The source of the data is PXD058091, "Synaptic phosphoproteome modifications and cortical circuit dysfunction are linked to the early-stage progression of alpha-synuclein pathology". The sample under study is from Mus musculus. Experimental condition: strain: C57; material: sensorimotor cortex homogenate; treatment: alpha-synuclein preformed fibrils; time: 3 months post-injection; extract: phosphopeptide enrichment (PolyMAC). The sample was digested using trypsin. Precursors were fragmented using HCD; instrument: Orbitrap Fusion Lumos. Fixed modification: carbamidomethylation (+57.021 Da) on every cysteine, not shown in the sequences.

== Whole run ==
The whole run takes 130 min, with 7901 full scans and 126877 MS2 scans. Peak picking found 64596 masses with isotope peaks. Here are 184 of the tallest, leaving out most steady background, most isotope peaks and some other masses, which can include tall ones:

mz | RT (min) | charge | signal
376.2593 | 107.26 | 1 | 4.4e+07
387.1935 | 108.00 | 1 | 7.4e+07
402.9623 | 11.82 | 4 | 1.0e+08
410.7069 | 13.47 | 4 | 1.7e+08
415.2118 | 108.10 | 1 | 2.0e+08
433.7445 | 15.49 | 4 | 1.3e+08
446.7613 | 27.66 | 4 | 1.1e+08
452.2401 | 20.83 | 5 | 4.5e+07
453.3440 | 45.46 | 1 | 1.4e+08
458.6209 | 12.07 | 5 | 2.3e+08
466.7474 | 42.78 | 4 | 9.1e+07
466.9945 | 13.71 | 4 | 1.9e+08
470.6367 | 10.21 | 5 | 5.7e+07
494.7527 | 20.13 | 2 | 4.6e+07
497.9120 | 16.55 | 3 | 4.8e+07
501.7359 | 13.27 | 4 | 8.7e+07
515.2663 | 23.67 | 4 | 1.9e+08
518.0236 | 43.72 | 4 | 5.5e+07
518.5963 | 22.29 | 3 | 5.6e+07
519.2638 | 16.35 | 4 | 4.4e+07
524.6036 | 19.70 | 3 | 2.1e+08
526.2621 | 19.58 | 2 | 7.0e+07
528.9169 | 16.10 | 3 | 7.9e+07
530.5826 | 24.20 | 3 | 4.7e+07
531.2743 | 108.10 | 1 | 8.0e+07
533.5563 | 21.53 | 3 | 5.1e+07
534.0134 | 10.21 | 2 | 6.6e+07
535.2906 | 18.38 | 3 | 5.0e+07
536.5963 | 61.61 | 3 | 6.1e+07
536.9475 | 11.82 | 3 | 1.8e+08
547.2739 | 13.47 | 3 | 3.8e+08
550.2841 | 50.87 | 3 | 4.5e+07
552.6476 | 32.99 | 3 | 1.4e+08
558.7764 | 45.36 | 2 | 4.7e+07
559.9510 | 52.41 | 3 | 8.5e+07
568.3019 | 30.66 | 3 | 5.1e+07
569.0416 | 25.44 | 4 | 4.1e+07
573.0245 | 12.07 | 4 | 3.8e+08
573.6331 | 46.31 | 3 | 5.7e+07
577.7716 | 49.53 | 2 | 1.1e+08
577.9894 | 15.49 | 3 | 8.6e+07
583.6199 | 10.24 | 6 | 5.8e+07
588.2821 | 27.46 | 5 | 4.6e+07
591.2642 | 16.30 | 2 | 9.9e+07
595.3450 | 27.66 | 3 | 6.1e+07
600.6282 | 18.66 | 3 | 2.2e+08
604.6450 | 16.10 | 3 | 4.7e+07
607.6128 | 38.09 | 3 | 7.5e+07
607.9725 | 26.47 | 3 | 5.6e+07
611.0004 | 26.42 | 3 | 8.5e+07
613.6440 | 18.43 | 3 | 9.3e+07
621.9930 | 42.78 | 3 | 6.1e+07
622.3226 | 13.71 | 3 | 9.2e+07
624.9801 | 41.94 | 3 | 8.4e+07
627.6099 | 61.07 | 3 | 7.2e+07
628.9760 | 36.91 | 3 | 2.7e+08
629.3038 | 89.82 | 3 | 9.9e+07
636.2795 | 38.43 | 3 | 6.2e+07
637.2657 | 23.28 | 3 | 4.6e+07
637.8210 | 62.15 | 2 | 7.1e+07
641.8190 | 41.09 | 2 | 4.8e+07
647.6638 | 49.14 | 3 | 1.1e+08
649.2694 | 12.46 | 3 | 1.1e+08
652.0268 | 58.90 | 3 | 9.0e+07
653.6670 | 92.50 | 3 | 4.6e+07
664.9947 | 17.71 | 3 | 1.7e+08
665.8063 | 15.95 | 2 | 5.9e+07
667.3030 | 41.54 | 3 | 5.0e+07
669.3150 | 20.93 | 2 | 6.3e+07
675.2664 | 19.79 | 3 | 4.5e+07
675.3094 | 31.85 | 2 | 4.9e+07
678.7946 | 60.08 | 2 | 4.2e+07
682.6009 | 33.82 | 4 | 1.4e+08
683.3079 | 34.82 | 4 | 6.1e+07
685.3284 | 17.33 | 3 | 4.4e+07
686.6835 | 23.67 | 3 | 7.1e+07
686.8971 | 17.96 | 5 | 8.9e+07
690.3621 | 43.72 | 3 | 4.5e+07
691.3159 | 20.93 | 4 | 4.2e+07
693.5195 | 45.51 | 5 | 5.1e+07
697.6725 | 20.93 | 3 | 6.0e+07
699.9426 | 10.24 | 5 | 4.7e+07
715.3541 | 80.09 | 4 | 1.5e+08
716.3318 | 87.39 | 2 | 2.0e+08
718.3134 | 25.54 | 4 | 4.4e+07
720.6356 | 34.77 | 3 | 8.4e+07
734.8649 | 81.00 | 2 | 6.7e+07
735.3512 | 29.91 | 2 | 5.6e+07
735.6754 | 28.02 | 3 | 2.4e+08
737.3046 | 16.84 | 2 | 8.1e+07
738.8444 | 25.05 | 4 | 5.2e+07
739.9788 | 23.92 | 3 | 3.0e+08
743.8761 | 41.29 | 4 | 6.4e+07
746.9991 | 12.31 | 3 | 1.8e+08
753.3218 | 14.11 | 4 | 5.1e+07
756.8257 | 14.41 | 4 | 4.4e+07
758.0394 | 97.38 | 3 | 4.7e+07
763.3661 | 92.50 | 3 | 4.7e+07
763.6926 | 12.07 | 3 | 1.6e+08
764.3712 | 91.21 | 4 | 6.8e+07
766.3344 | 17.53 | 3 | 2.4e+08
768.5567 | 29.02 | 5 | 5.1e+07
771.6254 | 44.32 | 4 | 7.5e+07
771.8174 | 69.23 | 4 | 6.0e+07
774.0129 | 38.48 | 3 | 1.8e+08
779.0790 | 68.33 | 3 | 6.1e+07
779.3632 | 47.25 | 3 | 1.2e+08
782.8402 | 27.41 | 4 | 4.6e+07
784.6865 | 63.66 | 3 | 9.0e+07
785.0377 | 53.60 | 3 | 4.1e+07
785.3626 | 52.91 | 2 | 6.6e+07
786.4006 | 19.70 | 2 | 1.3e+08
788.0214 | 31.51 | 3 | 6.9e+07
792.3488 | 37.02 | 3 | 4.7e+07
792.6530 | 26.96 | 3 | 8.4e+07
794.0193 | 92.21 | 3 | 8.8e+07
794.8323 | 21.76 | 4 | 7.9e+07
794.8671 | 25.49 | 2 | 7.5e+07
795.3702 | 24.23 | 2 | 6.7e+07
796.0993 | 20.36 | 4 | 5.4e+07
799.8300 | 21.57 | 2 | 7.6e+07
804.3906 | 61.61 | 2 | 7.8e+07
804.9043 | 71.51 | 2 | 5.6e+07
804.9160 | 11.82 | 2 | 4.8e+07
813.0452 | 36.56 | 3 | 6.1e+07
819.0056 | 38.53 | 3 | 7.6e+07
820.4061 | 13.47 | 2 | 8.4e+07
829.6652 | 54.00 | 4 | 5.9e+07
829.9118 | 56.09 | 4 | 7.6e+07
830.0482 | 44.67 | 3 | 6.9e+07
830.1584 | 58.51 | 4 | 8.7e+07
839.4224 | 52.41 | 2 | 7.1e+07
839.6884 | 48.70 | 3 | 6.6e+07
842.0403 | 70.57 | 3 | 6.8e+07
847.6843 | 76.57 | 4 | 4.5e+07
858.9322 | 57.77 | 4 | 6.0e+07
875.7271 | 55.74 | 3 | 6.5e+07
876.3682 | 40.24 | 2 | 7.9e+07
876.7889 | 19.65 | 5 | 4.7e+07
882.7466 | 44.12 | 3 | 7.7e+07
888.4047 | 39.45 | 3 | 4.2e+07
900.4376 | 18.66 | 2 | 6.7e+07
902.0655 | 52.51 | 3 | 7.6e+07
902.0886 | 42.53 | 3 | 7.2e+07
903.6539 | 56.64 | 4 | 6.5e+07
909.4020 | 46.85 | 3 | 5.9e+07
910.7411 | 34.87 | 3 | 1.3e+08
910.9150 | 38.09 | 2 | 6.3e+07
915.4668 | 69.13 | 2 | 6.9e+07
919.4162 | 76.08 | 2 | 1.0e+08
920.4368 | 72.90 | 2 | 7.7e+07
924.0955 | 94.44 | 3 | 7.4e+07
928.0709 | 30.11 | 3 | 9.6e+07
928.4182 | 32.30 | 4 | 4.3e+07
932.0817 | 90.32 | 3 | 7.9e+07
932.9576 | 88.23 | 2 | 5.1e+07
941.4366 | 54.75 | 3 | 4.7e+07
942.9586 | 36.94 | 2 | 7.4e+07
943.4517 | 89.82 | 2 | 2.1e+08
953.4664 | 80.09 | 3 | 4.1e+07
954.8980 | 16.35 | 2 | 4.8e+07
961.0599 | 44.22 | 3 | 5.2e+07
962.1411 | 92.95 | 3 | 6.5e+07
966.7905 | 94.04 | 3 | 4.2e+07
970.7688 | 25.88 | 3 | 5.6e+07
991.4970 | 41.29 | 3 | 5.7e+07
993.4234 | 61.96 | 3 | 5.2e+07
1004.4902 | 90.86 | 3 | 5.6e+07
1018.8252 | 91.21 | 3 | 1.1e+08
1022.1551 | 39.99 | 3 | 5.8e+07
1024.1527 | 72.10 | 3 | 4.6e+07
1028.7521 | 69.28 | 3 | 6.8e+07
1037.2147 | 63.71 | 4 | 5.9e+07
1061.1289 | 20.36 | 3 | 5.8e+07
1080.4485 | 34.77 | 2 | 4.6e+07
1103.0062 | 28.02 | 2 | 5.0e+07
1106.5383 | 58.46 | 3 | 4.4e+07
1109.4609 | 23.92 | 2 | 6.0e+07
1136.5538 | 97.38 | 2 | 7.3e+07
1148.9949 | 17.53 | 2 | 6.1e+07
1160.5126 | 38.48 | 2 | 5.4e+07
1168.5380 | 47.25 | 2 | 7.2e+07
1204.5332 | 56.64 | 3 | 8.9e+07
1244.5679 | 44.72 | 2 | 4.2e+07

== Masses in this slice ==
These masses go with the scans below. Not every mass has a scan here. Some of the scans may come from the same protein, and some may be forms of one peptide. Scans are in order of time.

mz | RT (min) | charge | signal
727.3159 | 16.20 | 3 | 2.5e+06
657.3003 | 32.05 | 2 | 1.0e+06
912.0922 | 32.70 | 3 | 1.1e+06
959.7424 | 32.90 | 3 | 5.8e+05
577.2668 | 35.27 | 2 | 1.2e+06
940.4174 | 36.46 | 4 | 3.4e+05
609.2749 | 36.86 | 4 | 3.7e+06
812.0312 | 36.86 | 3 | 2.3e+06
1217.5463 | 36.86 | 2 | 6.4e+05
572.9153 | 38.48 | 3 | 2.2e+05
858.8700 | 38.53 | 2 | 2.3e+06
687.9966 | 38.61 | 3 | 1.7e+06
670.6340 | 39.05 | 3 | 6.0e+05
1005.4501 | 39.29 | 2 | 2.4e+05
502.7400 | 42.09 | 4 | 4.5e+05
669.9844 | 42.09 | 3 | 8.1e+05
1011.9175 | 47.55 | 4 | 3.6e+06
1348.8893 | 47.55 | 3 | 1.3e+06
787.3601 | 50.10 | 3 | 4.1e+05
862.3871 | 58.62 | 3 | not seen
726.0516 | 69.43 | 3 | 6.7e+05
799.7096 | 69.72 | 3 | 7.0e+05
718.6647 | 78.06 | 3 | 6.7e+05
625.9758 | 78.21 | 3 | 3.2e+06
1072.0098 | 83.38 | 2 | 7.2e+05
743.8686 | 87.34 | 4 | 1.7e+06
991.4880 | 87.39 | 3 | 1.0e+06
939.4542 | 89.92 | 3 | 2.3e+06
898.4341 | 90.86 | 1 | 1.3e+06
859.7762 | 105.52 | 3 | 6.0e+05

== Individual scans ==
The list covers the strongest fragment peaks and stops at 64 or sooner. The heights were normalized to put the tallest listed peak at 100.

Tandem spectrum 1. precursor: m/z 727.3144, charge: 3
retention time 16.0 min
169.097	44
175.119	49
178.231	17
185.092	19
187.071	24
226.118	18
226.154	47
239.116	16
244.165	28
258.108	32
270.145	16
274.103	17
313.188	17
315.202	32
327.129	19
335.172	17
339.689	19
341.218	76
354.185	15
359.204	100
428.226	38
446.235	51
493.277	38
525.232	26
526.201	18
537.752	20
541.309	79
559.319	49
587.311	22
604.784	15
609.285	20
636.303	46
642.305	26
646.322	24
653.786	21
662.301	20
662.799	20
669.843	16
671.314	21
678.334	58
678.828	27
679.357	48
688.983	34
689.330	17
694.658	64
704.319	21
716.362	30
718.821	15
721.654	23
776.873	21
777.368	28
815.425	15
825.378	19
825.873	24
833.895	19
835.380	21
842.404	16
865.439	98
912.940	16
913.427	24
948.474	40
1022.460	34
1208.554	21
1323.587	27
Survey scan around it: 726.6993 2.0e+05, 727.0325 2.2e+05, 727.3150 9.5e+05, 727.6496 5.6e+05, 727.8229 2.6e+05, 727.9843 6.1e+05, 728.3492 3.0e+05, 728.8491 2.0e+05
Annotation: 175.119 = y1; 258.108 = b3; 274.103 = int GES; 327.129 = b4-H2O; 339.689 = y6-H3PO4^2+; 359.204 = y3; 428.226 = y4-H3PO4; 526.201 = y4; 541.309 = y5-H3PO4; 604.784 = y11-H3PO4^2+; 662.301 = y12-H3PO4^2+; 662.799 = y12-H3PO4^2+ isotope; 694.658 = prec-H3PO4^3+; 776.873 = y14-H3PO4^2+; 777.368 = y14-H3PO4^2+ isotope; 833.895 = y15-H3PO4^2+; 1022.460 = y9-H3PO4; 1208.554 = y11-H3PO4; 1323.587 = y12-H3PO4
Likeliest peptide: AGESANTKDSVDDNHLS(ph)PSR
Certainty: 95%
Alternatives: none close
Protein: Potassium voltage-gated channel subfamily B member 2 (Kcnb2, A6H8H5)

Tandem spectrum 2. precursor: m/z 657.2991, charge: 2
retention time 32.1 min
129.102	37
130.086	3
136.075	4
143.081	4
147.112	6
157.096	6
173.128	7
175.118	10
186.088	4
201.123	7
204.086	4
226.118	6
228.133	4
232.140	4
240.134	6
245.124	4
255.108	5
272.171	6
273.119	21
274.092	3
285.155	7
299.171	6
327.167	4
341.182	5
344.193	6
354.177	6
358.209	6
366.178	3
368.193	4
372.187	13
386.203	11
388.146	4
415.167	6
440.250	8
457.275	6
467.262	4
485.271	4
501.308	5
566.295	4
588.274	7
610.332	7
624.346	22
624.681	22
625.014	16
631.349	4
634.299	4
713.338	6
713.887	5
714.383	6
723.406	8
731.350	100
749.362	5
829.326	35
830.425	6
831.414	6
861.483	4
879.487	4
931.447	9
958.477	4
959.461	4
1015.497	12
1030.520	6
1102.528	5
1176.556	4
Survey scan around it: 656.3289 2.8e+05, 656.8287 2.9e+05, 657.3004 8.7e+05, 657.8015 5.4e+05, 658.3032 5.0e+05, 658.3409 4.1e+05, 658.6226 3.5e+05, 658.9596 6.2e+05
Annotation: 173.128 = a2; 175.118 = y1; 186.088 = int GGA; 201.123 = b2; 228.133 = int GAV; 240.134 = b3-H2O; 273.119 = int SGGA; 285.155 = int GGAV; 358.209 = a5; 366.178 = y7-H3PO4^2+; 368.193 = b5-H2O; 386.203 = b5; 415.167 = y7^2+; 457.275 = a6; 467.262 = b6-H2O; 485.271 = b6; 634.299 = y6-H3PO4; 731.350 = y7-H3PO4; 829.326 = y7; 830.425 = y8-H3PO4; 958.477 = y10-H3PO4; 1015.497 = y11-H3PO4; 1102.528 = y12-H3PO4
Likeliest peptide: LSGGAVPSAS(ph)MTR
Certainty: 50%
Alternatives: LSGGAVPS(ph)ASMTR 45%
Positional isomers that this scan does not fully resolve.
Protein: Protein NDRG4 (Ndrg4, Q8BTG7)

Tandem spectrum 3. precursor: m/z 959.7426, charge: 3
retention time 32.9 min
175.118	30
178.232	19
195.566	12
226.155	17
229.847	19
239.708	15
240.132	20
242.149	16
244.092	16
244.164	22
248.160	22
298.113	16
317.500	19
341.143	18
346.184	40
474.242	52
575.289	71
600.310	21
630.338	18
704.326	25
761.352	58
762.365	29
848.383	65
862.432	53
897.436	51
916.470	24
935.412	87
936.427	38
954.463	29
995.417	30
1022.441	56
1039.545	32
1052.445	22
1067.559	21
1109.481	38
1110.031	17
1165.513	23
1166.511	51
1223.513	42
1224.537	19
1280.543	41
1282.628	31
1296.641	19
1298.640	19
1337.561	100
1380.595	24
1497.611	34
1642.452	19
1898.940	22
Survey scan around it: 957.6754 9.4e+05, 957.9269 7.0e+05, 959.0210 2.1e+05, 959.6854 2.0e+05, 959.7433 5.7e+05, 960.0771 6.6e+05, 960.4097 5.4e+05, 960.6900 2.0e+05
Annotation: 175.118 = y1; 242.149 = b2; 244.092 = int QD; 346.184 = y4; 474.242 = y6; 575.289 = y7; 600.310 = b5; 704.326 = y8; 761.352 = y9; 848.383 = y10; 897.436 = b8-H3PO4; 935.412 = y11; 954.463 = b9-H3PO4; 995.417 = b8; 1022.441 = y12; 1052.445 = b9; 1067.559 = b10-H3PO4; 1109.481 = y13; 1165.513 = b10; 1166.511 = y14; 1223.513 = y15; 1280.543 = y16; 1282.628 = b13-H3PO4; 1337.561 = y17; 1380.595 = b13; 1497.611 = y18
Likeliest peptide: LQDSRS(ph)LDGLSGACGGGGSSSSGETGAGGGR
Certainty: 75%
Alternatives: LQDS(ph)RSLDGLSGACGGGGSSSSGETGAGGGR 20%
Positional isomers that this scan does not fully resolve.
Protein: BLOC-1-related complex subunit 6 (Borcs6, Q9D6W8)

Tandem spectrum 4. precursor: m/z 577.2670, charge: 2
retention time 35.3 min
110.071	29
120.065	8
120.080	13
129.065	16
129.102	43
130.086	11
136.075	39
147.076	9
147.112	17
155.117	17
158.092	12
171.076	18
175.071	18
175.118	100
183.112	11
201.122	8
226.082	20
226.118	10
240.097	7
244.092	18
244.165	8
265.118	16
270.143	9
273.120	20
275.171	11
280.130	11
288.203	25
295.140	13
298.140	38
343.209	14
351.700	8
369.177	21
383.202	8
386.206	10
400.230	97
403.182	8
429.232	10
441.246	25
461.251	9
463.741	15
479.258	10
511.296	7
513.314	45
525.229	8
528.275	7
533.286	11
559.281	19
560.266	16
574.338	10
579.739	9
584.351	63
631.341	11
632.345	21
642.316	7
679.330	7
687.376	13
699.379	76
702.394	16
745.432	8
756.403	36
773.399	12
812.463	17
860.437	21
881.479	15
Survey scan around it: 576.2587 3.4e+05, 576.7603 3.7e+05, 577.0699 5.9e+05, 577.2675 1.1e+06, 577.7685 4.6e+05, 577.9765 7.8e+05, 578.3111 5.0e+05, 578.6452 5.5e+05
Annotation: 147.076 = a2; 158.092 = y1-NH3; 175.071 = b2; 175.118 = y1; 226.118 = int GPA; 244.092 = b3-H3PO4; 343.209 = y3; 383.202 = y4-NH3; 400.230 = y4; 441.246 = y9-H3PO4^2+; 513.314 = y5; 528.275 = prec-H3PO4^2+; 584.351 = y6; 699.379 = y7; 812.463 = y8; 881.479 = y9-H3PO4
Likeliest peptide: SSS(ph)LDALGPAR
Certainty: 99%
Alternatives: none close
Protein: Uncharacterized protein C1orf198 homolog (Q8C3W1)

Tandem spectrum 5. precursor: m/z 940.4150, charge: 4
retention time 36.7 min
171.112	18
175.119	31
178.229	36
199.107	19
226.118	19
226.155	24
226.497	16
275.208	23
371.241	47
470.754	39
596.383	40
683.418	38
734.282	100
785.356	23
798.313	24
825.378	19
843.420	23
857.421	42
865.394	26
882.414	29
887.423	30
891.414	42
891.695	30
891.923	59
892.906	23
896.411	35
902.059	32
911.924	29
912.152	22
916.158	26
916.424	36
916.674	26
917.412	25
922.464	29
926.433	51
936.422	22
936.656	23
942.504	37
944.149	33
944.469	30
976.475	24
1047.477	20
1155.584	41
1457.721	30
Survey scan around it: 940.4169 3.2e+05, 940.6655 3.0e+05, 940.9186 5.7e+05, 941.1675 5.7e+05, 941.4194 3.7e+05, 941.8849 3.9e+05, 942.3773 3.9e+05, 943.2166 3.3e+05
Annotation: 175.119 = y1; 371.241 = y3; 470.754 = y8^2+; 596.383 = y5; 683.418 = y6; 734.282 = b7-H3PO4; 891.414 = b17-H3PO4^2+; 891.923 = b17-H3PO4^2+ isotope; 912.152 = y33^4+; 976.475 = y27^3+; 1155.584 = y10; 1457.721 = y13
Likeliest peptide: (ac)-ANENHGS(ph)PREGASLLSHS(ph)PGTSSQSQPCSPKPVR
Certainty: 50%
Alternatives: (ac)-ANENHGS(ph)PREGASLLSHSPGT(ph)SSQSQPCSPKPVR 10%; (ac)-ANENHGS(ph)PREGASLLSHSPGTS(ph)SQSQPCSPKPVR 5%; (ac)-ANENHGS(ph)PREGASLLSHSPGTSS(ph)QSQPCSPKPVR 5%
Positional isomers that this scan does not fully resolve.
Protein: mRNA (2'-O-methyladenosine-N(6)-)-methyltransferase (Pcif1, P59114), if the peptide is right

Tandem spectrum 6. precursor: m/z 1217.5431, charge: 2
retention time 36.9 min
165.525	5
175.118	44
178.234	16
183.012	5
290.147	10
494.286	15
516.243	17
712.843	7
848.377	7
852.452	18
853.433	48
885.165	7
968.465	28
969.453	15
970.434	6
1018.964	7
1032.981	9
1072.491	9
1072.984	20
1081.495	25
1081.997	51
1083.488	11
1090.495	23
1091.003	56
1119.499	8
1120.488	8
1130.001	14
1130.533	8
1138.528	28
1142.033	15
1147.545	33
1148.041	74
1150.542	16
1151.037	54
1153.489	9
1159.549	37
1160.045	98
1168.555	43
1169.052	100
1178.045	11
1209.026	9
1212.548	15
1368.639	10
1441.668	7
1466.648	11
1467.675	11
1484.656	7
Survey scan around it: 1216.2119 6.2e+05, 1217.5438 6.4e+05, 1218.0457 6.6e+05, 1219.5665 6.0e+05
Annotation: 175.118 = y1; 290.147 = y2; 494.286 = b4; 516.243 = y4; 853.433 = b7; 968.465 = b8; 1072.984 = b18^2+; 1081.495 = b19-H3PO4^2+; 1081.997 = b19-H3PO4^2+ isotope; 1168.555 = prec-H3PO4^2+; 1169.052 = prec-H3PO4^2+ isotope; 1209.026 = prec-NH3^2+; 1212.548 = y11-H3PO4; 1368.639 = y12-H3PO4; 1466.648 = y12
Likeliest peptide: SLHRPFDDREAQELGS(ph)PEDR
Certainty: 90%
Alternatives: none close
Protein: Rho guanine nucleotide exchange factor 2 (Arhgef2, Q60875)

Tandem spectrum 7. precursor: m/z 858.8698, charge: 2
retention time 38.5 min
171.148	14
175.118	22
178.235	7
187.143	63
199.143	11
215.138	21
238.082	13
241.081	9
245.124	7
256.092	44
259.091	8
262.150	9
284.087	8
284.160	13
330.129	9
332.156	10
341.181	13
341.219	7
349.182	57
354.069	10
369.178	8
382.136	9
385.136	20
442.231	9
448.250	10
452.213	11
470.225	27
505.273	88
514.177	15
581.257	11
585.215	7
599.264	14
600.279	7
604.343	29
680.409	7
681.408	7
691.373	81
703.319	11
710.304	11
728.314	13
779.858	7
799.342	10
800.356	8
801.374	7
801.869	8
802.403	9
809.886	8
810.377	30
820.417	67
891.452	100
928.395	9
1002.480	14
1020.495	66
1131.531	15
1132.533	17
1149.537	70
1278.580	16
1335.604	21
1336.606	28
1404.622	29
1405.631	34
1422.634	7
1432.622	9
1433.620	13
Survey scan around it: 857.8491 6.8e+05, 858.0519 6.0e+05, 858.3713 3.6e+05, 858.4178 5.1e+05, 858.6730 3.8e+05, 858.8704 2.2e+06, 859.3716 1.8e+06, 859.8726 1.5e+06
Annotation: 175.118 = y1; 187.143 = a2; 215.138 = b2; 241.081 = int EE-H2O; 245.124 = y2-NH3; 259.091 = int EE; 262.150 = y2; 284.160 = b3-H3PO4; 330.129 = int EEA; 332.156 = y3-NH3; 341.181 = b4-H3PO4; 349.182 = y3; 354.069 = int S(ph)GE; 382.136 = b3; 448.250 = y4; 470.225 = b5-H3PO4; 505.273 = y5; 599.264 = b6-H3PO4; 604.343 = y6; 691.373 = y7; 728.314 = b7-H3PO4; 799.342 = b8-H3PO4; 802.403 = y8-H2O; 809.886 = prec-H3PO4^2+; 820.417 = y8; 891.452 = y9; 928.395 = b9-H3PO4; 1002.480 = y10-H2O; 1020.495 = y10; 1131.531 = y11-H2O; 1132.533 = y11-H2O isotope; 1149.537 = y11; 1278.580 = y12; 1335.604 = y13; 1336.606 = y13 isotope; 1404.622 = y14-H3PO4; 1405.631 = y14-H3PO4 isotope
Likeliest peptide: TLS(ph)GEEEAESVGVSSR
Certainty: 95%
Alternatives: T(ph)LSGEEEAESVGVSSR 5%
Positional isomers that this scan does not fully resolve.
Protein: BLOC-1-related complex subunit 6 (Borcs6, Q9D6W8)

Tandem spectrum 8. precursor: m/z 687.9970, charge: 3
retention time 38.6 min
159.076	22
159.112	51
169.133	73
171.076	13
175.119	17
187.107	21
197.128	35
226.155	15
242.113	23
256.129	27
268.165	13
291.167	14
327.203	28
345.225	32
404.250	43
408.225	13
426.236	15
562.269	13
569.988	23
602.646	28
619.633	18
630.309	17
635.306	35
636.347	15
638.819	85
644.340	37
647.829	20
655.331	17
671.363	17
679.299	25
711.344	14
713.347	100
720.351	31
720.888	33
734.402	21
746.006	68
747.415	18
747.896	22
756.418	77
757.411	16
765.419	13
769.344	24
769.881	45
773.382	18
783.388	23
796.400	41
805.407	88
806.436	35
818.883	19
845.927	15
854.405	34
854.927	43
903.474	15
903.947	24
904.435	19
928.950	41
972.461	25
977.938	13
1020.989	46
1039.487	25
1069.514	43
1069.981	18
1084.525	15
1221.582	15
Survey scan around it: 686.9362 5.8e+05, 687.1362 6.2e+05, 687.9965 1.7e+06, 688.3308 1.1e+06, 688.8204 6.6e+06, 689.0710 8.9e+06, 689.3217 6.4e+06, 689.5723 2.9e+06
Annotation: 159.076 = b2; 256.129 = b3; 268.165 = int PVA; 291.167 = y3; 404.250 = y4; 408.225 = b5-H2O; 426.236 = b5; 635.306 = y17^3+; 655.331 = prec-H3PO4^3+; 720.351 = y13-H3PO4^2+; 769.344 = y13^2+; 769.881 = y14-H3PO4^2+; 805.407 = y15-H3PO4^2+; 818.883 = y14^2+; 854.405 = y15^2+; 854.927 = y16-H3PO4^2+; 903.474 = y17-H3PO4^2+; 903.947 = y16^2+; 972.461 = y18-NH3^2+
Likeliest peptide: TGPVAVASLRRS(ph)TS(ph)DIGSK
Certainty: 25%
Alternatives: TGPVAVAS(ph)LRRSTS(ph)DIGSK 20%; TGPVAVASLRRST(ph)S(ph)DIGSK 15%; TGPVAVAS(ph)LRRS(ph)TSDIGSK 10%
Positional isomers that this scan does not fully resolve.
Protein: RIKEN cDNA D430041D05 gene (D430041D05Rik, A0A2R8VKG2), if the peptide is right

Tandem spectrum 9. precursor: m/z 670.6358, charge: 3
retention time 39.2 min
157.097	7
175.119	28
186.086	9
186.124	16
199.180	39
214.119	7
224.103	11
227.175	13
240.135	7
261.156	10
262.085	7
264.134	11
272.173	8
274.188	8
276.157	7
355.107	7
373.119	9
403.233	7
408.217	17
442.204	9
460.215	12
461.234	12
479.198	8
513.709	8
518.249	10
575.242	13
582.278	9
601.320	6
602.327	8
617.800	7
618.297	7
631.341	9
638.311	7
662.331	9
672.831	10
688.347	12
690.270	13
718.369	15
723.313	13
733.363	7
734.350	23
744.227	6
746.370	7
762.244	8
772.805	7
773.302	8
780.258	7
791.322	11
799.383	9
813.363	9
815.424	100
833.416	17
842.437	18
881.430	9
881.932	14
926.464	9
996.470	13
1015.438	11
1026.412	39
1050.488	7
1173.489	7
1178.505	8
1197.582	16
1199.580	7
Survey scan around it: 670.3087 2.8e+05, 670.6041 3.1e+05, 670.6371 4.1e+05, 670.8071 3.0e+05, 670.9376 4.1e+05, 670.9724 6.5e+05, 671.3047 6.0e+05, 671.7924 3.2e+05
Annotation: 175.119 = y1; 274.188 = y2; 403.233 = y3; 408.217 = y7^2+; 518.249 = y4; 631.341 = y5; 690.270 = b13^2+; 718.369 = y6; 762.244 = b7-H2O; 780.258 = b7; 815.424 = y7; 926.464 = y8-NH3
Likeliest peptide: GHS(ph)ETSTLSSQPSIDEVR
Certainty: 35%
Alternatives: GHSET(ph)STLSSQPSIDEVR 30%; GHSETS(ph)TLSSQPSIDEVR 10%; GHSETST(ph)LSSQPSIDEVR 10%
Positional isomers that this scan does not fully resolve.
Protein: RIKEN cDNA D430041D05 gene (D430041D05Rik, A0A2R8VKG2)
Likely interfering peptide: NVDKNDEAEYVCIAENK, 3+, precursor 670.98. Ions: 214.119 = b2; 261.156 = y2; 461.234 = y4; 734.350 = y6; 833.416 = y7; 1015.438 = b9

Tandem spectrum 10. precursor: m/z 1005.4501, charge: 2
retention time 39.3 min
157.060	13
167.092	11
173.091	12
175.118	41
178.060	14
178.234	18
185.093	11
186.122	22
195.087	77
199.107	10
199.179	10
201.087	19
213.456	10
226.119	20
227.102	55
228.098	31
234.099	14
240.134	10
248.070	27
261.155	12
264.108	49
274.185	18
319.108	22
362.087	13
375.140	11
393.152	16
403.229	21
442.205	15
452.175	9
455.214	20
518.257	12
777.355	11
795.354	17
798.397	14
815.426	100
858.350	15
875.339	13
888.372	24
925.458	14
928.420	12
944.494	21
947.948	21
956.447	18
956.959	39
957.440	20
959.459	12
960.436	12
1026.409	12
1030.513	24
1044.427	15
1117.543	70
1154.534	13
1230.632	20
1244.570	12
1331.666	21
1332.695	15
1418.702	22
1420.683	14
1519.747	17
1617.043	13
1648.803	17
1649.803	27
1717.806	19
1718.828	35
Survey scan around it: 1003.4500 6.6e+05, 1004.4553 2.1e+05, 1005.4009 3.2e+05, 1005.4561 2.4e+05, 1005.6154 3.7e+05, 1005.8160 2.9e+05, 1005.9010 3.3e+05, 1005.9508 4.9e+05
Annotation: 167.092 = a2; 175.118 = y1; 185.093 = int PS; 195.087 = b2; 226.119 = int QP; 264.108 = b3-H3PO4; 274.185 = y2; 362.087 = b3; 393.152 = b4-H3PO4; 403.229 = y3; 518.257 = y4; 795.354 = b8-H3PO4; 798.397 = y7-NH3; 815.426 = y7; 875.339 = b8-H2O; 925.458 = y8-H2O; 956.447 = prec-H3PO4^2+; 1030.513 = y9; 1117.543 = y10; 1230.632 = y11; 1331.666 = y12; 1418.702 = y13; 1519.747 = y14; 1648.803 = y15; 1649.803 = y15 isotope; 1717.806 = y16-H3PO4
Likeliest peptide: GHS(ph)ETSTLSSQPSIDEVR
Certainty: 99%
Alternatives: none close
Protein: RIKEN cDNA D430041D05 gene (D430041D05Rik, A0A2R8VKG2)

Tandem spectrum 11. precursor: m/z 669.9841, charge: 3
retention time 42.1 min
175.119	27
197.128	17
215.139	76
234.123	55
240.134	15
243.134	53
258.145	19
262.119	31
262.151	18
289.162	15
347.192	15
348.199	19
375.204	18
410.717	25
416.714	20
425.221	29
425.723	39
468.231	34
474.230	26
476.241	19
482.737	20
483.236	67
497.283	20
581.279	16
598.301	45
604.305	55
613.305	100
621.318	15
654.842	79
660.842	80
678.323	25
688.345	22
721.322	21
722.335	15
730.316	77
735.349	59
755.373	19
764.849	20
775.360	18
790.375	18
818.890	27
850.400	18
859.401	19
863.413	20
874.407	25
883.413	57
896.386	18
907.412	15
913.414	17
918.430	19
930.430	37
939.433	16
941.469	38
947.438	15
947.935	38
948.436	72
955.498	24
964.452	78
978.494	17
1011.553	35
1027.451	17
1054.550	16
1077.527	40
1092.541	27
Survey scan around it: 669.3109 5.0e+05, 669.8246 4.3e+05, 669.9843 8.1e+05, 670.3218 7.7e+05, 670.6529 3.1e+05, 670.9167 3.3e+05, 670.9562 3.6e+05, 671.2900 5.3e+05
Annotation: 215.139 = a2; 243.134 = b2; 258.145 = y2-H2O; 347.192 = y3; 476.241 = y4; 790.375 = y13^2+; 818.890 = y14^2+; 850.400 = y7; 874.407 = y15-H2O^2+; 883.413 = y15^2+; 947.935 = y16^2+; 948.436 = y16^2+ isotope; 978.494 = y8; 1092.541 = y9
Likeliest peptide: IEEGMDQINKDMKEAEK
Certainty: 99%
Alternatives: none close
Protein: Synaptosomal-associated protein 25 (Snap25, P60879)

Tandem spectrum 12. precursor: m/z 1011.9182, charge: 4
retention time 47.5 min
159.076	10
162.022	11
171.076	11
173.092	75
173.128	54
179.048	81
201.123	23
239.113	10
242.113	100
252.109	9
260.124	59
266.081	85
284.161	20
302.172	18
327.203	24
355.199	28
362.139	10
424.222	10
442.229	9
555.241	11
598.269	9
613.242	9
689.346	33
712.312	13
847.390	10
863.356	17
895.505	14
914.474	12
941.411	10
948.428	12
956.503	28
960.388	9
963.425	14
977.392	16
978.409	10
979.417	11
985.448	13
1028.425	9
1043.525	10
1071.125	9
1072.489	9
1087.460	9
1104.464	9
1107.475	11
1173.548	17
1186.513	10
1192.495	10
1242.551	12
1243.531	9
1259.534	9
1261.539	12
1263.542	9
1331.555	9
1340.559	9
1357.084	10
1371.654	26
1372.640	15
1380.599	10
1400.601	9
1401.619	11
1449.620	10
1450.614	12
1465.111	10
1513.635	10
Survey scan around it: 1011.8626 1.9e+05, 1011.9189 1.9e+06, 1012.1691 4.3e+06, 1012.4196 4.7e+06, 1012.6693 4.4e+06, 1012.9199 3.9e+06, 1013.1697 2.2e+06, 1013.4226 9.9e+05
Annotation: 159.076 = int AS; 173.092 = b2; 173.128 = int SL-CO; 179.048 = y1; 201.123 = int SL; 239.113 = int HT; 242.113 = b3-H2O; 252.109 = int NH; 260.124 = b3; 266.081 = y2; 284.161 = int SLT-H2O; 302.172 = int SLT; 355.199 = b4-H2O; 362.139 = int TME; 863.356 = y7; 977.392 = y8; 1186.513 = y10-H2O; 1243.531 = y11-H2O; 1261.539 = y11; 1400.601 = b14; 1449.620 = y13; 1450.614 = y13 isotope
Likeliest peptide: TASLTSAS(ph)SVDGSRPQPCAHSDSSEGMGQVNHTMEVSC
Certainty: 15%
Alternatives: TASLTS(ph)ASSVDGSRPQPCAHSDSSEGMGQVNHTMEVSC 15%; TASLTSASS(ph)VDGSRPQPCAHSDSSEGMGQVNHTMEVSC 10%
Positional isomers that this scan does not fully resolve.
Protein: Protein NDRG4 (Ndrg4, Q8BTG7), if the peptide is right

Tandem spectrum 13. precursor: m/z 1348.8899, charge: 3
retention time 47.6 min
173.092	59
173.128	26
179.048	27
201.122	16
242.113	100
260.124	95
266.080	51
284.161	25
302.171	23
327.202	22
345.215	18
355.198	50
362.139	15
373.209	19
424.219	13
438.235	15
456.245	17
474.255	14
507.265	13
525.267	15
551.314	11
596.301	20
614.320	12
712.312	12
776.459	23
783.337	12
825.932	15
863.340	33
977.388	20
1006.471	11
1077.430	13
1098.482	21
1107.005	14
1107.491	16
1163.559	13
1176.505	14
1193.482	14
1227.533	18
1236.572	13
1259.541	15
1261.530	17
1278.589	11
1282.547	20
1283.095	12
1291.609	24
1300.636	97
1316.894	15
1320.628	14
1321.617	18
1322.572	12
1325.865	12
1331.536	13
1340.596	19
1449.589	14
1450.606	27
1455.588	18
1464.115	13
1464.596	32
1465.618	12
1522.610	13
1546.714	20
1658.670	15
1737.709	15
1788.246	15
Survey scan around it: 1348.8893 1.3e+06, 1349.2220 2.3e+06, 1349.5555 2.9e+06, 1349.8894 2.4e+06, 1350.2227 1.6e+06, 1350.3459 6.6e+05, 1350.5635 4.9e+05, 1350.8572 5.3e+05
Annotation: 173.092 = b2; 173.128 = int SL-CO; 179.048 = y1; 201.122 = int SL; 242.113 = b3-H2O; 260.124 = b3; 266.080 = y2; 284.161 = int SLT-H2O; 302.171 = int SLT; 345.215 = a4; 355.198 = b4-H2O; 362.139 = int TME; 373.209 = b4; 456.245 = b5-H2O; 474.255 = b5; 614.320 = b7-H2O; 863.340 = y7; 977.388 = y8; 1098.482 = b22-NH3^2+; 1107.005 = b22^2+; 1261.530 = y11; 1320.628 = b14; 1449.589 = y13; 1464.115 = y27-H3PO4^2+
Likeliest peptide: TASLTSASSVDGSRPQPCAHSDS(ph)SEGMGQVNHTMEVSC
Certainty: 40%
Alternatives: TASLTSASSVDGSRPQPCAHSDSS(ph)EGMGQVNHTMEVSC 25%; TASLTSASSVDGSRPQPCAHS(ph)DSSEGMGQVNHTMEVSC 15%
Positional isomers that this scan does not fully resolve.
Protein: Protein NDRG4 (Ndrg4, Q8BTG7)

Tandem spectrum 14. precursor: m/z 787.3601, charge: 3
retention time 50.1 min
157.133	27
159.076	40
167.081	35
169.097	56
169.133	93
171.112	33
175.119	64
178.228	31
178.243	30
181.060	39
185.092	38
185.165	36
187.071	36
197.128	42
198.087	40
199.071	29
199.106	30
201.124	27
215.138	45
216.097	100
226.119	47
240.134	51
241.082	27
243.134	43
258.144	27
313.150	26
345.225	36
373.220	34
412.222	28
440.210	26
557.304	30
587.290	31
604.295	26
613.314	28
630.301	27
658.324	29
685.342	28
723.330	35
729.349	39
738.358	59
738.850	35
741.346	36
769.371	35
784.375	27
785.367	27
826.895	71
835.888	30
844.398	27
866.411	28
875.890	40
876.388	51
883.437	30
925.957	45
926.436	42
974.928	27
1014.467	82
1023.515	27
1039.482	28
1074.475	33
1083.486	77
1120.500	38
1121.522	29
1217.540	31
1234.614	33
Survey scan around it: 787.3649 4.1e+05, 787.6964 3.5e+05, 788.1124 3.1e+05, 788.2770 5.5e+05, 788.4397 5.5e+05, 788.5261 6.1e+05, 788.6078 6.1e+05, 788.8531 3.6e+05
Annotation: 175.119 = y1; 198.087 = b2-H2O; 199.071 = b2-NH3; 216.097 = b2; 313.150 = b3; 345.225 = y3; 412.222 = b4; 557.304 = y5; 826.895 = y15-H3PO4^2+; 875.890 = y15^2+; 876.388 = y15^2+ isotope; 925.957 = y17-H3PO4^2+; 974.928 = y17^2+; 1014.467 = y9; 1083.486 = y10-H3PO4
Likeliest peptide: SQPVPTPVMNKS(ph)PCEAPDGLR
Certainty: 90%
Alternatives: none close
Protein: Glutamate-rich protein 5 (Erich5, Q8K0S2)

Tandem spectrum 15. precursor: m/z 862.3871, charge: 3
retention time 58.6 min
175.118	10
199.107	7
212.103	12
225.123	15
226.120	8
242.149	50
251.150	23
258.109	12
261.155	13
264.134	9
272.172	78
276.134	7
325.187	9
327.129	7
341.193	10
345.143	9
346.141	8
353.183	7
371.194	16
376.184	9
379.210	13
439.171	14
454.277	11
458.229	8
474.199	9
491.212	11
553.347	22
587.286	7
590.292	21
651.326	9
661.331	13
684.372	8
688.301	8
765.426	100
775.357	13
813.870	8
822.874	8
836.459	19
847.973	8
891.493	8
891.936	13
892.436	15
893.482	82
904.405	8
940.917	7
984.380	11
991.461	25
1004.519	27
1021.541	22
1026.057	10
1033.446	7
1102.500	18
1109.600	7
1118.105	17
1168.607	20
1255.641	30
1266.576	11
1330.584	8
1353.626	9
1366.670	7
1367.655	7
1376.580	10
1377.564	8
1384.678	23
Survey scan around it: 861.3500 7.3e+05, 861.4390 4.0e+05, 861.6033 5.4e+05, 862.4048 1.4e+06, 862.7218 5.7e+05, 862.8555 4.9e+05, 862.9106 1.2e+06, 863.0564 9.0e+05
Annotation: 261.155 = y3; 264.134 = a3; 376.184 = y4; 491.212 = y5; 688.301 = b7-NH3; 775.357 = y8; 891.936 = y17-H3PO4^2+; 892.436 = y17-H3PO4^2+ isotope; 904.405 = y9; 940.917 = y17^2+; 1033.446 = y10; 1330.584 = y13-H3PO4
Likeliest peptide: FGSADNIPNLKDS(ph)LEEGQVDDGGK
Certainty: 90%
Alternatives: none close
Protein: Transmembrane and coiled-coil domains protein 1 (Tmcc1, Q69ZZ6)

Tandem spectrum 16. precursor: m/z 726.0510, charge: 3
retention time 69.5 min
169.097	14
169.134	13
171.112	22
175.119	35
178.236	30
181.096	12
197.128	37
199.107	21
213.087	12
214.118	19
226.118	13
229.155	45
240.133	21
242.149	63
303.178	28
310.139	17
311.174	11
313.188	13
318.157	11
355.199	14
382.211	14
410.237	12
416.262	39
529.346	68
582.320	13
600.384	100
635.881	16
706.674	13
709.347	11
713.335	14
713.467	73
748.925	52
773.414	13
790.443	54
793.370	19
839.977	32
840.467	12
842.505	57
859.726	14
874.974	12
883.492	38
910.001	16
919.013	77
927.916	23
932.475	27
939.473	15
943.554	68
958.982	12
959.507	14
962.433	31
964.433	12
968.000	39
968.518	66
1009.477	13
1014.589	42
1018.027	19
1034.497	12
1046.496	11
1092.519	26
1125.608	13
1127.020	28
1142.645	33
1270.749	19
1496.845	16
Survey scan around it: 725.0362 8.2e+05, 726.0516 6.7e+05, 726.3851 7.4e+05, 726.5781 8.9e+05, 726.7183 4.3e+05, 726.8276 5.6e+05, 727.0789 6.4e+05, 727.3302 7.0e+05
Annotation: 171.112 = int AV; 175.119 = y1; 242.149 = b3; 303.178 = y2; 313.188 = b4; 355.199 = int PEK; 382.211 = b5-H2O; 416.262 = y3; 529.346 = y4; 582.320 = b7-H3PO4; 600.384 = y5; 635.881 = y11^2+; 713.467 = y6; 748.925 = y13^2+; 790.443 = y14-H3PO4^2+; 839.977 = y15-H3PO4^2+; 842.505 = y7; 883.492 = y16-H3PO4^2+; 919.013 = y17-H3PO4^2+; 932.475 = y16^2+; 943.554 = y8; 968.000 = y17^2+; 1014.589 = y9; 1034.497 = b10; 1142.645 = y10; 1270.749 = y11; 1496.845 = y13
Likeliest peptide: AAVASVT(ph)PEKQATELALLQR
Certainty: 99%
Alternatives: none close
Protein: Rho guanine nucleotide exchange factor 2 (Arhgef2, Q60875)

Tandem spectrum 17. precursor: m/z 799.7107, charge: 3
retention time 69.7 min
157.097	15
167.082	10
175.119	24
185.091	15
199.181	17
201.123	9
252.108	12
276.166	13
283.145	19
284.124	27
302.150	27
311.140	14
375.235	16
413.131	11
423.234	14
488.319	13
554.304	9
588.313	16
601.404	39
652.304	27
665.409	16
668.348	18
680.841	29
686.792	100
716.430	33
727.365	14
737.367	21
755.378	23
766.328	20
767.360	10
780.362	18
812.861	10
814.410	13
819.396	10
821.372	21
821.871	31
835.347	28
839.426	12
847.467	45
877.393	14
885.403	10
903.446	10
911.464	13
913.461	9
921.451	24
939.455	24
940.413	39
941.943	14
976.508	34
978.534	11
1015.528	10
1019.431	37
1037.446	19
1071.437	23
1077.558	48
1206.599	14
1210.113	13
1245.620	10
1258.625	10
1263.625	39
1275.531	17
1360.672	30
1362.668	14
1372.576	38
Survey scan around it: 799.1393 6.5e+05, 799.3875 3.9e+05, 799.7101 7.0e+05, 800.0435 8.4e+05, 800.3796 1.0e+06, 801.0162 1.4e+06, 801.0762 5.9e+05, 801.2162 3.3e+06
Annotation: 157.097 = int SP-CO; 167.082 = int SP-H2O; 175.119 = y1; 185.091 = int SP; 201.123 = int VT; 276.166 = y2; 284.124 = int PGE; 375.235 = y3; 488.319 = y4; 554.304 = b5-H3PO4; 601.404 = y5; 668.348 = b6-H3PO4; 680.841 = y12^2+; 716.430 = y6; 755.378 = b7-H3PO4; 766.328 = b6; 835.347 = b7-H2O; 847.467 = y7; 921.451 = y17-NH3^2+; 939.455 = b9-H3PO4; 976.508 = y8; 1019.431 = b9-H2O; 1037.446 = b9; 1077.558 = y9; 1206.599 = y10; 1245.620 = y11-H2O; 1263.625 = y11; 1360.672 = y12
Likeliest peptide: SRQS(ph)LNSPSPGETEMDLLVTR
Certainty: 65%
Alternatives: S(ph)RQSLNSPSPGETEMDLLVTR 35%
Positional isomers that this scan does not fully resolve.
Protein: RIKEN cDNA D430041D05 gene (D430041D05Rik, A0A2R8VKG2)
Likely interfering peptide: IIPGFMCQGGDFTR, 2+, precursor 799.88. Ions: 423.234 = y3; 652.304 = y6; 780.362 = y7; 1071.437 = y9; 1372.576 = y12

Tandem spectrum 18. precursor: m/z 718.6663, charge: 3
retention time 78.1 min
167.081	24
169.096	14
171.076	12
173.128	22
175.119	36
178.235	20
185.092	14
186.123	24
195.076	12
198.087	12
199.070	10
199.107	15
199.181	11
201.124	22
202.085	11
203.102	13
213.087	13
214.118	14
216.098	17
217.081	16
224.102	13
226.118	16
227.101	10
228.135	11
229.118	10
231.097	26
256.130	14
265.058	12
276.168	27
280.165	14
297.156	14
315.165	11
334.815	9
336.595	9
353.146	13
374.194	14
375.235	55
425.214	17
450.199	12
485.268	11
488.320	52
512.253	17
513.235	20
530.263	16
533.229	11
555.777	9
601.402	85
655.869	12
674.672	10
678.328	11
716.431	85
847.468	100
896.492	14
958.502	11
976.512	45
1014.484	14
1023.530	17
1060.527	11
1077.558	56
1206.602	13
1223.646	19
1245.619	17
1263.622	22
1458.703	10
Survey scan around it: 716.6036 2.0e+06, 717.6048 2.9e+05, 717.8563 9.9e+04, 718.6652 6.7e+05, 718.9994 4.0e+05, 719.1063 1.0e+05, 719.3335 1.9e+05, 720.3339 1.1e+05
Annotation: 167.081 = int SP-H2O; 173.128 = int SL-CO; 175.119 = y1; 185.092 = int SP; 198.087 = b2-H2O; 199.070 = b2-NH3; 201.124 = int SL; 203.102 = int ET-CO; 213.087 = int ET-H2O; 216.098 = b2; 228.135 = int LN; 229.118 = int DL; 231.097 = int ET; 265.058 = int PS(ph); 276.168 = y2; 297.156 = int SLN-H2O; 315.165 = int SLN; 375.235 = y3; 425.214 = b4-H2O; 488.320 = y4; 513.235 = b5-NH3; 601.402 = y5; 716.431 = y6; 847.468 = y7; 958.502 = y8-H2O; 976.512 = y8; 1060.527 = y9-NH3; 1077.558 = y9; 1206.602 = y10; 1245.619 = y11-H2O; 1263.622 = y11
Likeliest peptide: QSLNSPS(ph)PGETEMDLLVTR
Certainty: 90%
Alternatives: QSLNS(ph)PSPGETEMDLLVTR 5%
Positional isomers that this scan does not fully resolve.
Protein: RIKEN cDNA D430041D05 gene (D430041D05Rik, A0A2R8VKG2)

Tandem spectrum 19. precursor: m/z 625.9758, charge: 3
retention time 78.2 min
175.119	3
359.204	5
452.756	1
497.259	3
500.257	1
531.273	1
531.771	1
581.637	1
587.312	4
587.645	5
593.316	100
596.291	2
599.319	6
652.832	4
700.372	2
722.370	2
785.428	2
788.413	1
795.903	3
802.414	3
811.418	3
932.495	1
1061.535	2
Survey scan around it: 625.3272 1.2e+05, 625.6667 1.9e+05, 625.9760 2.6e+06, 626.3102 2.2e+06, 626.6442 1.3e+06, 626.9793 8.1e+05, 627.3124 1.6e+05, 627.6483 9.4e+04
Annotation: 175.119 = y1; 359.204 = y6^2+; 497.259 = y8^2+; 500.257 = y4-NH3; 531.273 = b9-H3PO4^2+; 531.771 = y9-H3PO4^2+; 593.316 = prec-H3PO4^3+; 596.291 = y10-H3PO4^2+; 652.832 = y11-H3PO4^2+; 700.372 = y6-NH3; 785.428 = b7-H3PO4; 802.414 = b14-H3PO4^2+; 932.495 = b8-H3PO4; 1061.535 = b9-H3PO4
Likeliest peptide: GLFRLES(ph)FESLRGER
Certainty: 99%
Alternatives: none close
Protein: Rho guanine nucleotide exchange factor 2 (Arhgef2, Q60875)

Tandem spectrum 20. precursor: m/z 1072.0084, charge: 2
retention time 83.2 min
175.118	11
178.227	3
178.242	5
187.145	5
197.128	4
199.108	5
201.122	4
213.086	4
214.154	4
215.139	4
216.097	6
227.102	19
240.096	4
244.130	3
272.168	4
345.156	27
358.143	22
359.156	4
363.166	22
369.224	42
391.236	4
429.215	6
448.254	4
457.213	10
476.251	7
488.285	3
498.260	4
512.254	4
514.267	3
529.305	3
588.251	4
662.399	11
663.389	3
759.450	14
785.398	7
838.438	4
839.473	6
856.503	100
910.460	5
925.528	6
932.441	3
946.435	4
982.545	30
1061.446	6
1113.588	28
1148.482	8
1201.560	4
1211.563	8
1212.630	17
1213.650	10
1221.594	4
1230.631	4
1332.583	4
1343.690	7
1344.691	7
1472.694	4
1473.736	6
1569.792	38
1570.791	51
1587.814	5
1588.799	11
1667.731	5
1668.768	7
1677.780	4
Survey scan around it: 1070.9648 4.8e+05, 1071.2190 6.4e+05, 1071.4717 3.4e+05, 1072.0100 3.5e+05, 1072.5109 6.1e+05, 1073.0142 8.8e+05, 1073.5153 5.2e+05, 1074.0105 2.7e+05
Annotation: 175.118 = y1; 197.128 = int PV; 199.108 = int PE-CO; 216.097 = int SQ; 227.102 = int PE; 272.168 = y2; 345.156 = b3-H2O; 358.143 = int PEM; 363.166 = b3; 369.224 = y3; 391.236 = int PPPV; 448.254 = a4; 457.213 = int PEMV; 476.251 = b4; 488.285 = int PPPPV; 512.254 = y9^2+; 588.251 = int PEMVM; 662.399 = y6; 759.450 = y7; 785.398 = y15-H3PO4^2+; 839.473 = y8-NH3; 856.503 = y8; 925.528 = y9-H3PO4; 982.545 = y10-H3PO4; 1113.588 = y11-H3PO4; 1211.563 = y11; 1343.690 = y13-H3PO4; 1344.691 = y13-H3PO4 isotope; 1569.792 = y15-H3PO4; 1570.791 = y15-H3PO4 isotope
Likeliest peptide: FSQLPEMVMGS(ph)PPPPVPPR
Certainty: 99%
Alternatives: none close
Protein: RIKEN cDNA D430041D05 gene (D430041D05Rik, A0A2R8VKG2)

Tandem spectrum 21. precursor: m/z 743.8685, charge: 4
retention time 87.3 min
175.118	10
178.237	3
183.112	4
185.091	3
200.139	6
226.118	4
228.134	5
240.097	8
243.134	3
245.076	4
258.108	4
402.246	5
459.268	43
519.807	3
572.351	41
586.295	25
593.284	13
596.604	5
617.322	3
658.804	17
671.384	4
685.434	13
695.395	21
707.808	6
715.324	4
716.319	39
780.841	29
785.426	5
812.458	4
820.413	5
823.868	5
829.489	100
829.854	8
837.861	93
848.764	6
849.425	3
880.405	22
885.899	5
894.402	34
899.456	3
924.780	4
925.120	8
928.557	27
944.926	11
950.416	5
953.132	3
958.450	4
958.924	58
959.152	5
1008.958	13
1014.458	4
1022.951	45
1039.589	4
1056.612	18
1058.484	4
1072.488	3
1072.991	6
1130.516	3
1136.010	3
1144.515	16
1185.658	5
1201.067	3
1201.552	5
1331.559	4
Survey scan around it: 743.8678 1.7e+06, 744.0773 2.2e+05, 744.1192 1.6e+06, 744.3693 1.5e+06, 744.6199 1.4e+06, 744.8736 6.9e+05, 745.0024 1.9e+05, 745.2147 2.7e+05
Annotation: 175.118 = y1; 200.139 = int NL-CO; 228.134 = int NL; 240.097 = int EQ-H2O; 243.134 = int LE; 245.076 = int DE; 258.108 = int EQ; 402.246 = y3; 459.268 = y4; 519.807 = y10-H2O^2+; 572.351 = y5; 586.295 = b5; 593.284 = b10^2+; 596.604 = b15^3+; 658.804 = b11^2+; 685.434 = y6; 707.808 = b12-NH3^2+; 715.324 = b18^3+; 716.319 = b12^2+; 780.841 = b13^2+; 812.458 = y8-NH3; 820.413 = y15-NH3^2+; 829.489 = y8; 837.861 = b14^2+; 894.402 = b15^2+; 928.557 = y9; 950.416 = b16-NH3^2+; 958.924 = b16^2+; 1022.951 = b17^2+; 1039.589 = y10-NH3; 1056.612 = y10; 1072.488 = b18^2+; 1072.991 = b18^2+ isotope; 1136.010 = b20-NH3^2+; 1144.515 = b20^2+; 1185.658 = y11
Likeliest peptide: RVTNDARENEMDENLEQVSGIIGNLR
Certainty: 99%
Alternatives: none close
Protein: Synaptosomal-associated protein 25 (Snap25, P60879)

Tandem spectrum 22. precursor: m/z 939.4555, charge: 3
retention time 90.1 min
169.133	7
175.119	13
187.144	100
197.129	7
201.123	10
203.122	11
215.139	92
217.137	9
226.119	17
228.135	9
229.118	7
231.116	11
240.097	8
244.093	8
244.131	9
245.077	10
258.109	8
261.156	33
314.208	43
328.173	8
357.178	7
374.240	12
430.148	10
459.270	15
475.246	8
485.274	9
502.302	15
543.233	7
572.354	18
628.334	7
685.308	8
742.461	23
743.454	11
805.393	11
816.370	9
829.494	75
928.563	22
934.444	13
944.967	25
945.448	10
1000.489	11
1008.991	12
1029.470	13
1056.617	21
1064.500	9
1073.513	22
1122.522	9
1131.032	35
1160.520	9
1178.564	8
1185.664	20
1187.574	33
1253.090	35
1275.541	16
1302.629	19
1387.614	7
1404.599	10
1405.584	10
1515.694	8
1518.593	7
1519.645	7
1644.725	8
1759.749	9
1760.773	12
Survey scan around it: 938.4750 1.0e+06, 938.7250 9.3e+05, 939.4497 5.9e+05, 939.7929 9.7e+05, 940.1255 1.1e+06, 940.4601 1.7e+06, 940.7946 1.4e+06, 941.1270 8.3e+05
Relative to scan 21, this peptide measures about 156.10 Da lighter. Recurring here: that scan's y1, y4, y5, y8, y9, y10 and y11. Moved by the same mass, divided by the ion's charge: scan 21's b15^2+ to 816.370 (b14^2+ here).
Annotation: 175.119 = y1; 201.123 = b2; 226.119 = int VSG-H2O; 244.131 = int VSG; 357.178 = int ENL; 459.270 = y4; 572.354 = y5; 742.461 = y7; 816.370 = b14^2+; 829.494 = y8; 928.563 = y9; 1029.470 = b9; 1056.617 = y10; 1160.520 = b10; 1185.664 = y11; 1275.541 = b11; 1404.599 = b12; 1518.593 = b13; 1760.773 = b15
Likeliest peptide: VTNDARENEMDENLEQVSGIIGNLR
Certainty: 99%
Alternatives: none close
Protein: Synaptosomal-associated protein 25 (Snap25, P60879)
Likely interfering peptide: TLVMLDEQGEQLERIEEGMDQINK, 3+, precursor 940.13. Ions: 215.139 = b2; 261.156 = y2; 314.208 = b3; 374.240 = y3; 502.302 = y4; 805.393 = y7

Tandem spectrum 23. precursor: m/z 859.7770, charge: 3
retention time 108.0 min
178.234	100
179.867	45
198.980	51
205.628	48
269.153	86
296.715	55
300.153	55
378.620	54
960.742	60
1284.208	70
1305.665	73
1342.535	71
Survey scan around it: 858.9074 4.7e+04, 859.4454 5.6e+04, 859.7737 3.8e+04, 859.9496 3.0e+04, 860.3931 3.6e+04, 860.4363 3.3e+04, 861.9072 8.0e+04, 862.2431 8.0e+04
Annotation: none made
Likeliest peptide: none found

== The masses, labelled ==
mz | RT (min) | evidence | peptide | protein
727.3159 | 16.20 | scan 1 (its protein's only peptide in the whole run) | AGESANTKDSVDDNHLS(ph)PSR | Kcnb2 (rests on one peptide)
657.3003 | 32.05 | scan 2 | LSGGAVPSAS(ph)MTR (site uncertain) | Ndrg4
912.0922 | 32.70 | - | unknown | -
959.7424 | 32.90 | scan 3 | LQDSRS(ph)LDGLSGACGGGGSSSSGETGAGGGR (site uncertain) | Borcs6
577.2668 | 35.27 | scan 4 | SSS(ph)LDALGPAR | Uncharacterized protein C1orf198 homolog (Q8C3W1)
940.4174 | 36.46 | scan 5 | (ac)-ANENHGS(ph)PREGASLLSHS(ph)PGTSSQSQPCSPKPVR (only a guess) | Pcif1, if the peptide is right
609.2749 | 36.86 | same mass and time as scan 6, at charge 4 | SLHRPFDDREAQELGS(ph)PEDR | Arhgef2
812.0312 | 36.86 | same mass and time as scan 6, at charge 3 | SLHRPFDDREAQELGS(ph)PEDR | Arhgef2
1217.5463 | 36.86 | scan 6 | SLHRPFDDREAQELGS(ph)PEDR | Arhgef2
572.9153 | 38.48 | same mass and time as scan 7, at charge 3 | TLS(ph)GEEEAESVGVSSR (site uncertain) | Borcs6
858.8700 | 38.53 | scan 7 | TLS(ph)GEEEAESVGVSSR (site uncertain) | Borcs6
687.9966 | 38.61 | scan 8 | TGPVAVASLRRS(ph)TS(ph)DIGSK (only a guess) | RIKEN cDNA D430041D05 gene (A0A2R8VKG2), if the peptide is right
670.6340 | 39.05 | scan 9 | GHS(ph)ETSTLSSQPSIDEVR (site uncertain) | RIKEN cDNA D430041D05 gene (A0A2R8VKG2)
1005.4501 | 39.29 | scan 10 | GHS(ph)ETSTLSSQPSIDEVR | RIKEN cDNA D430041D05 gene (A0A2R8VKG2)
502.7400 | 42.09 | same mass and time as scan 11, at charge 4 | IEEGMDQINKDMKEAEK | Snap25
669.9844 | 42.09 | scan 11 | IEEGMDQINKDMKEAEK | Snap25
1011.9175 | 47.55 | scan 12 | TASLTSAS(ph)SVDGSRPQPCAHSDSSEGMGQVNHTMEVSC (only a guess) | Ndrg4, if the peptide is right
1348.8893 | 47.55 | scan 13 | TASLTSASSVDGSRPQPCAHSDS(ph)SEGMGQVNHTMEVSC (site uncertain) | Ndrg4
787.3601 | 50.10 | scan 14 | SQPVPTPVMNKS(ph)PCEAPDGLR | Erich5
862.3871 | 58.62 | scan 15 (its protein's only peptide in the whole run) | FGSADNIPNLKDS(ph)LEEGQVDDGGK | Tmcc1 (rests on one peptide)
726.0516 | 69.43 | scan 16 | AAVASVT(ph)PEKQATELALLQR | Arhgef2
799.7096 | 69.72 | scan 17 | SRQS(ph)LNSPSPGETEMDLLVTR (site uncertain) | RIKEN cDNA D430041D05 gene (A0A2R8VKG2)
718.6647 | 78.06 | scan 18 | QSLNSPS(ph)PGETEMDLLVTR (site uncertain) | RIKEN cDNA D430041D05 gene (A0A2R8VKG2)
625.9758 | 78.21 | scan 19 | GLFRLES(ph)FESLRGER | Arhgef2
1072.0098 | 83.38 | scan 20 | FSQLPEMVMGS(ph)PPPPVPPR | RIKEN cDNA D430041D05 gene (A0A2R8VKG2)
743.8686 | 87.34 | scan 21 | RVTNDARENEMDENLEQVSGIIGNLR | Snap25
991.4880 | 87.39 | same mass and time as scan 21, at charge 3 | RVTNDARENEMDENLEQVSGIIGNLR | Snap25
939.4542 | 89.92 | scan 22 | VTNDARENEMDENLEQVSGIIGNLR | Snap25
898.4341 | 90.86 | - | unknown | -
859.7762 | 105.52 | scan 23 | unknown | -

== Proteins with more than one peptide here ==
- Scans 2 and 13: 2 peptides of Protein NDRG4 (Ndrg4, Q8BTG7). These scans cover residues 297-309 and 315-352 of its 352 residues. Scan 12 may belong here too.
- Scans 3 and 7: 2 peptides of BLOC-1-related complex subunit 6 (Borcs6, Q9D6W8). These scans cover residues 41-56 and 168-198 of its 360 residues.
- Scans 6, 16 and 19: 3 peptides of Rho guanine nucleotide exchange factor 2 (Arhgef2, Q60875). These scans cover residues 640-654, 789-808 and 916-935 of its 985 residues.
- Scans 9, 10, 17, 18 and 20: 4 peptides of RIKEN cDNA D430041D05 gene (D430041D05Rik, A0A2R8VKG2). These scans cover residues 1723-1743, 1784-1801 and 1877-1895 of its 2099 residues. Scan 8 may belong here too.
- Scans 11, 21 and 22: 3 peptides of Synaptosomal-associated protein 25 (Snap25, P60879). These scans cover residues 60-76 and 136-161 of its 206 residues.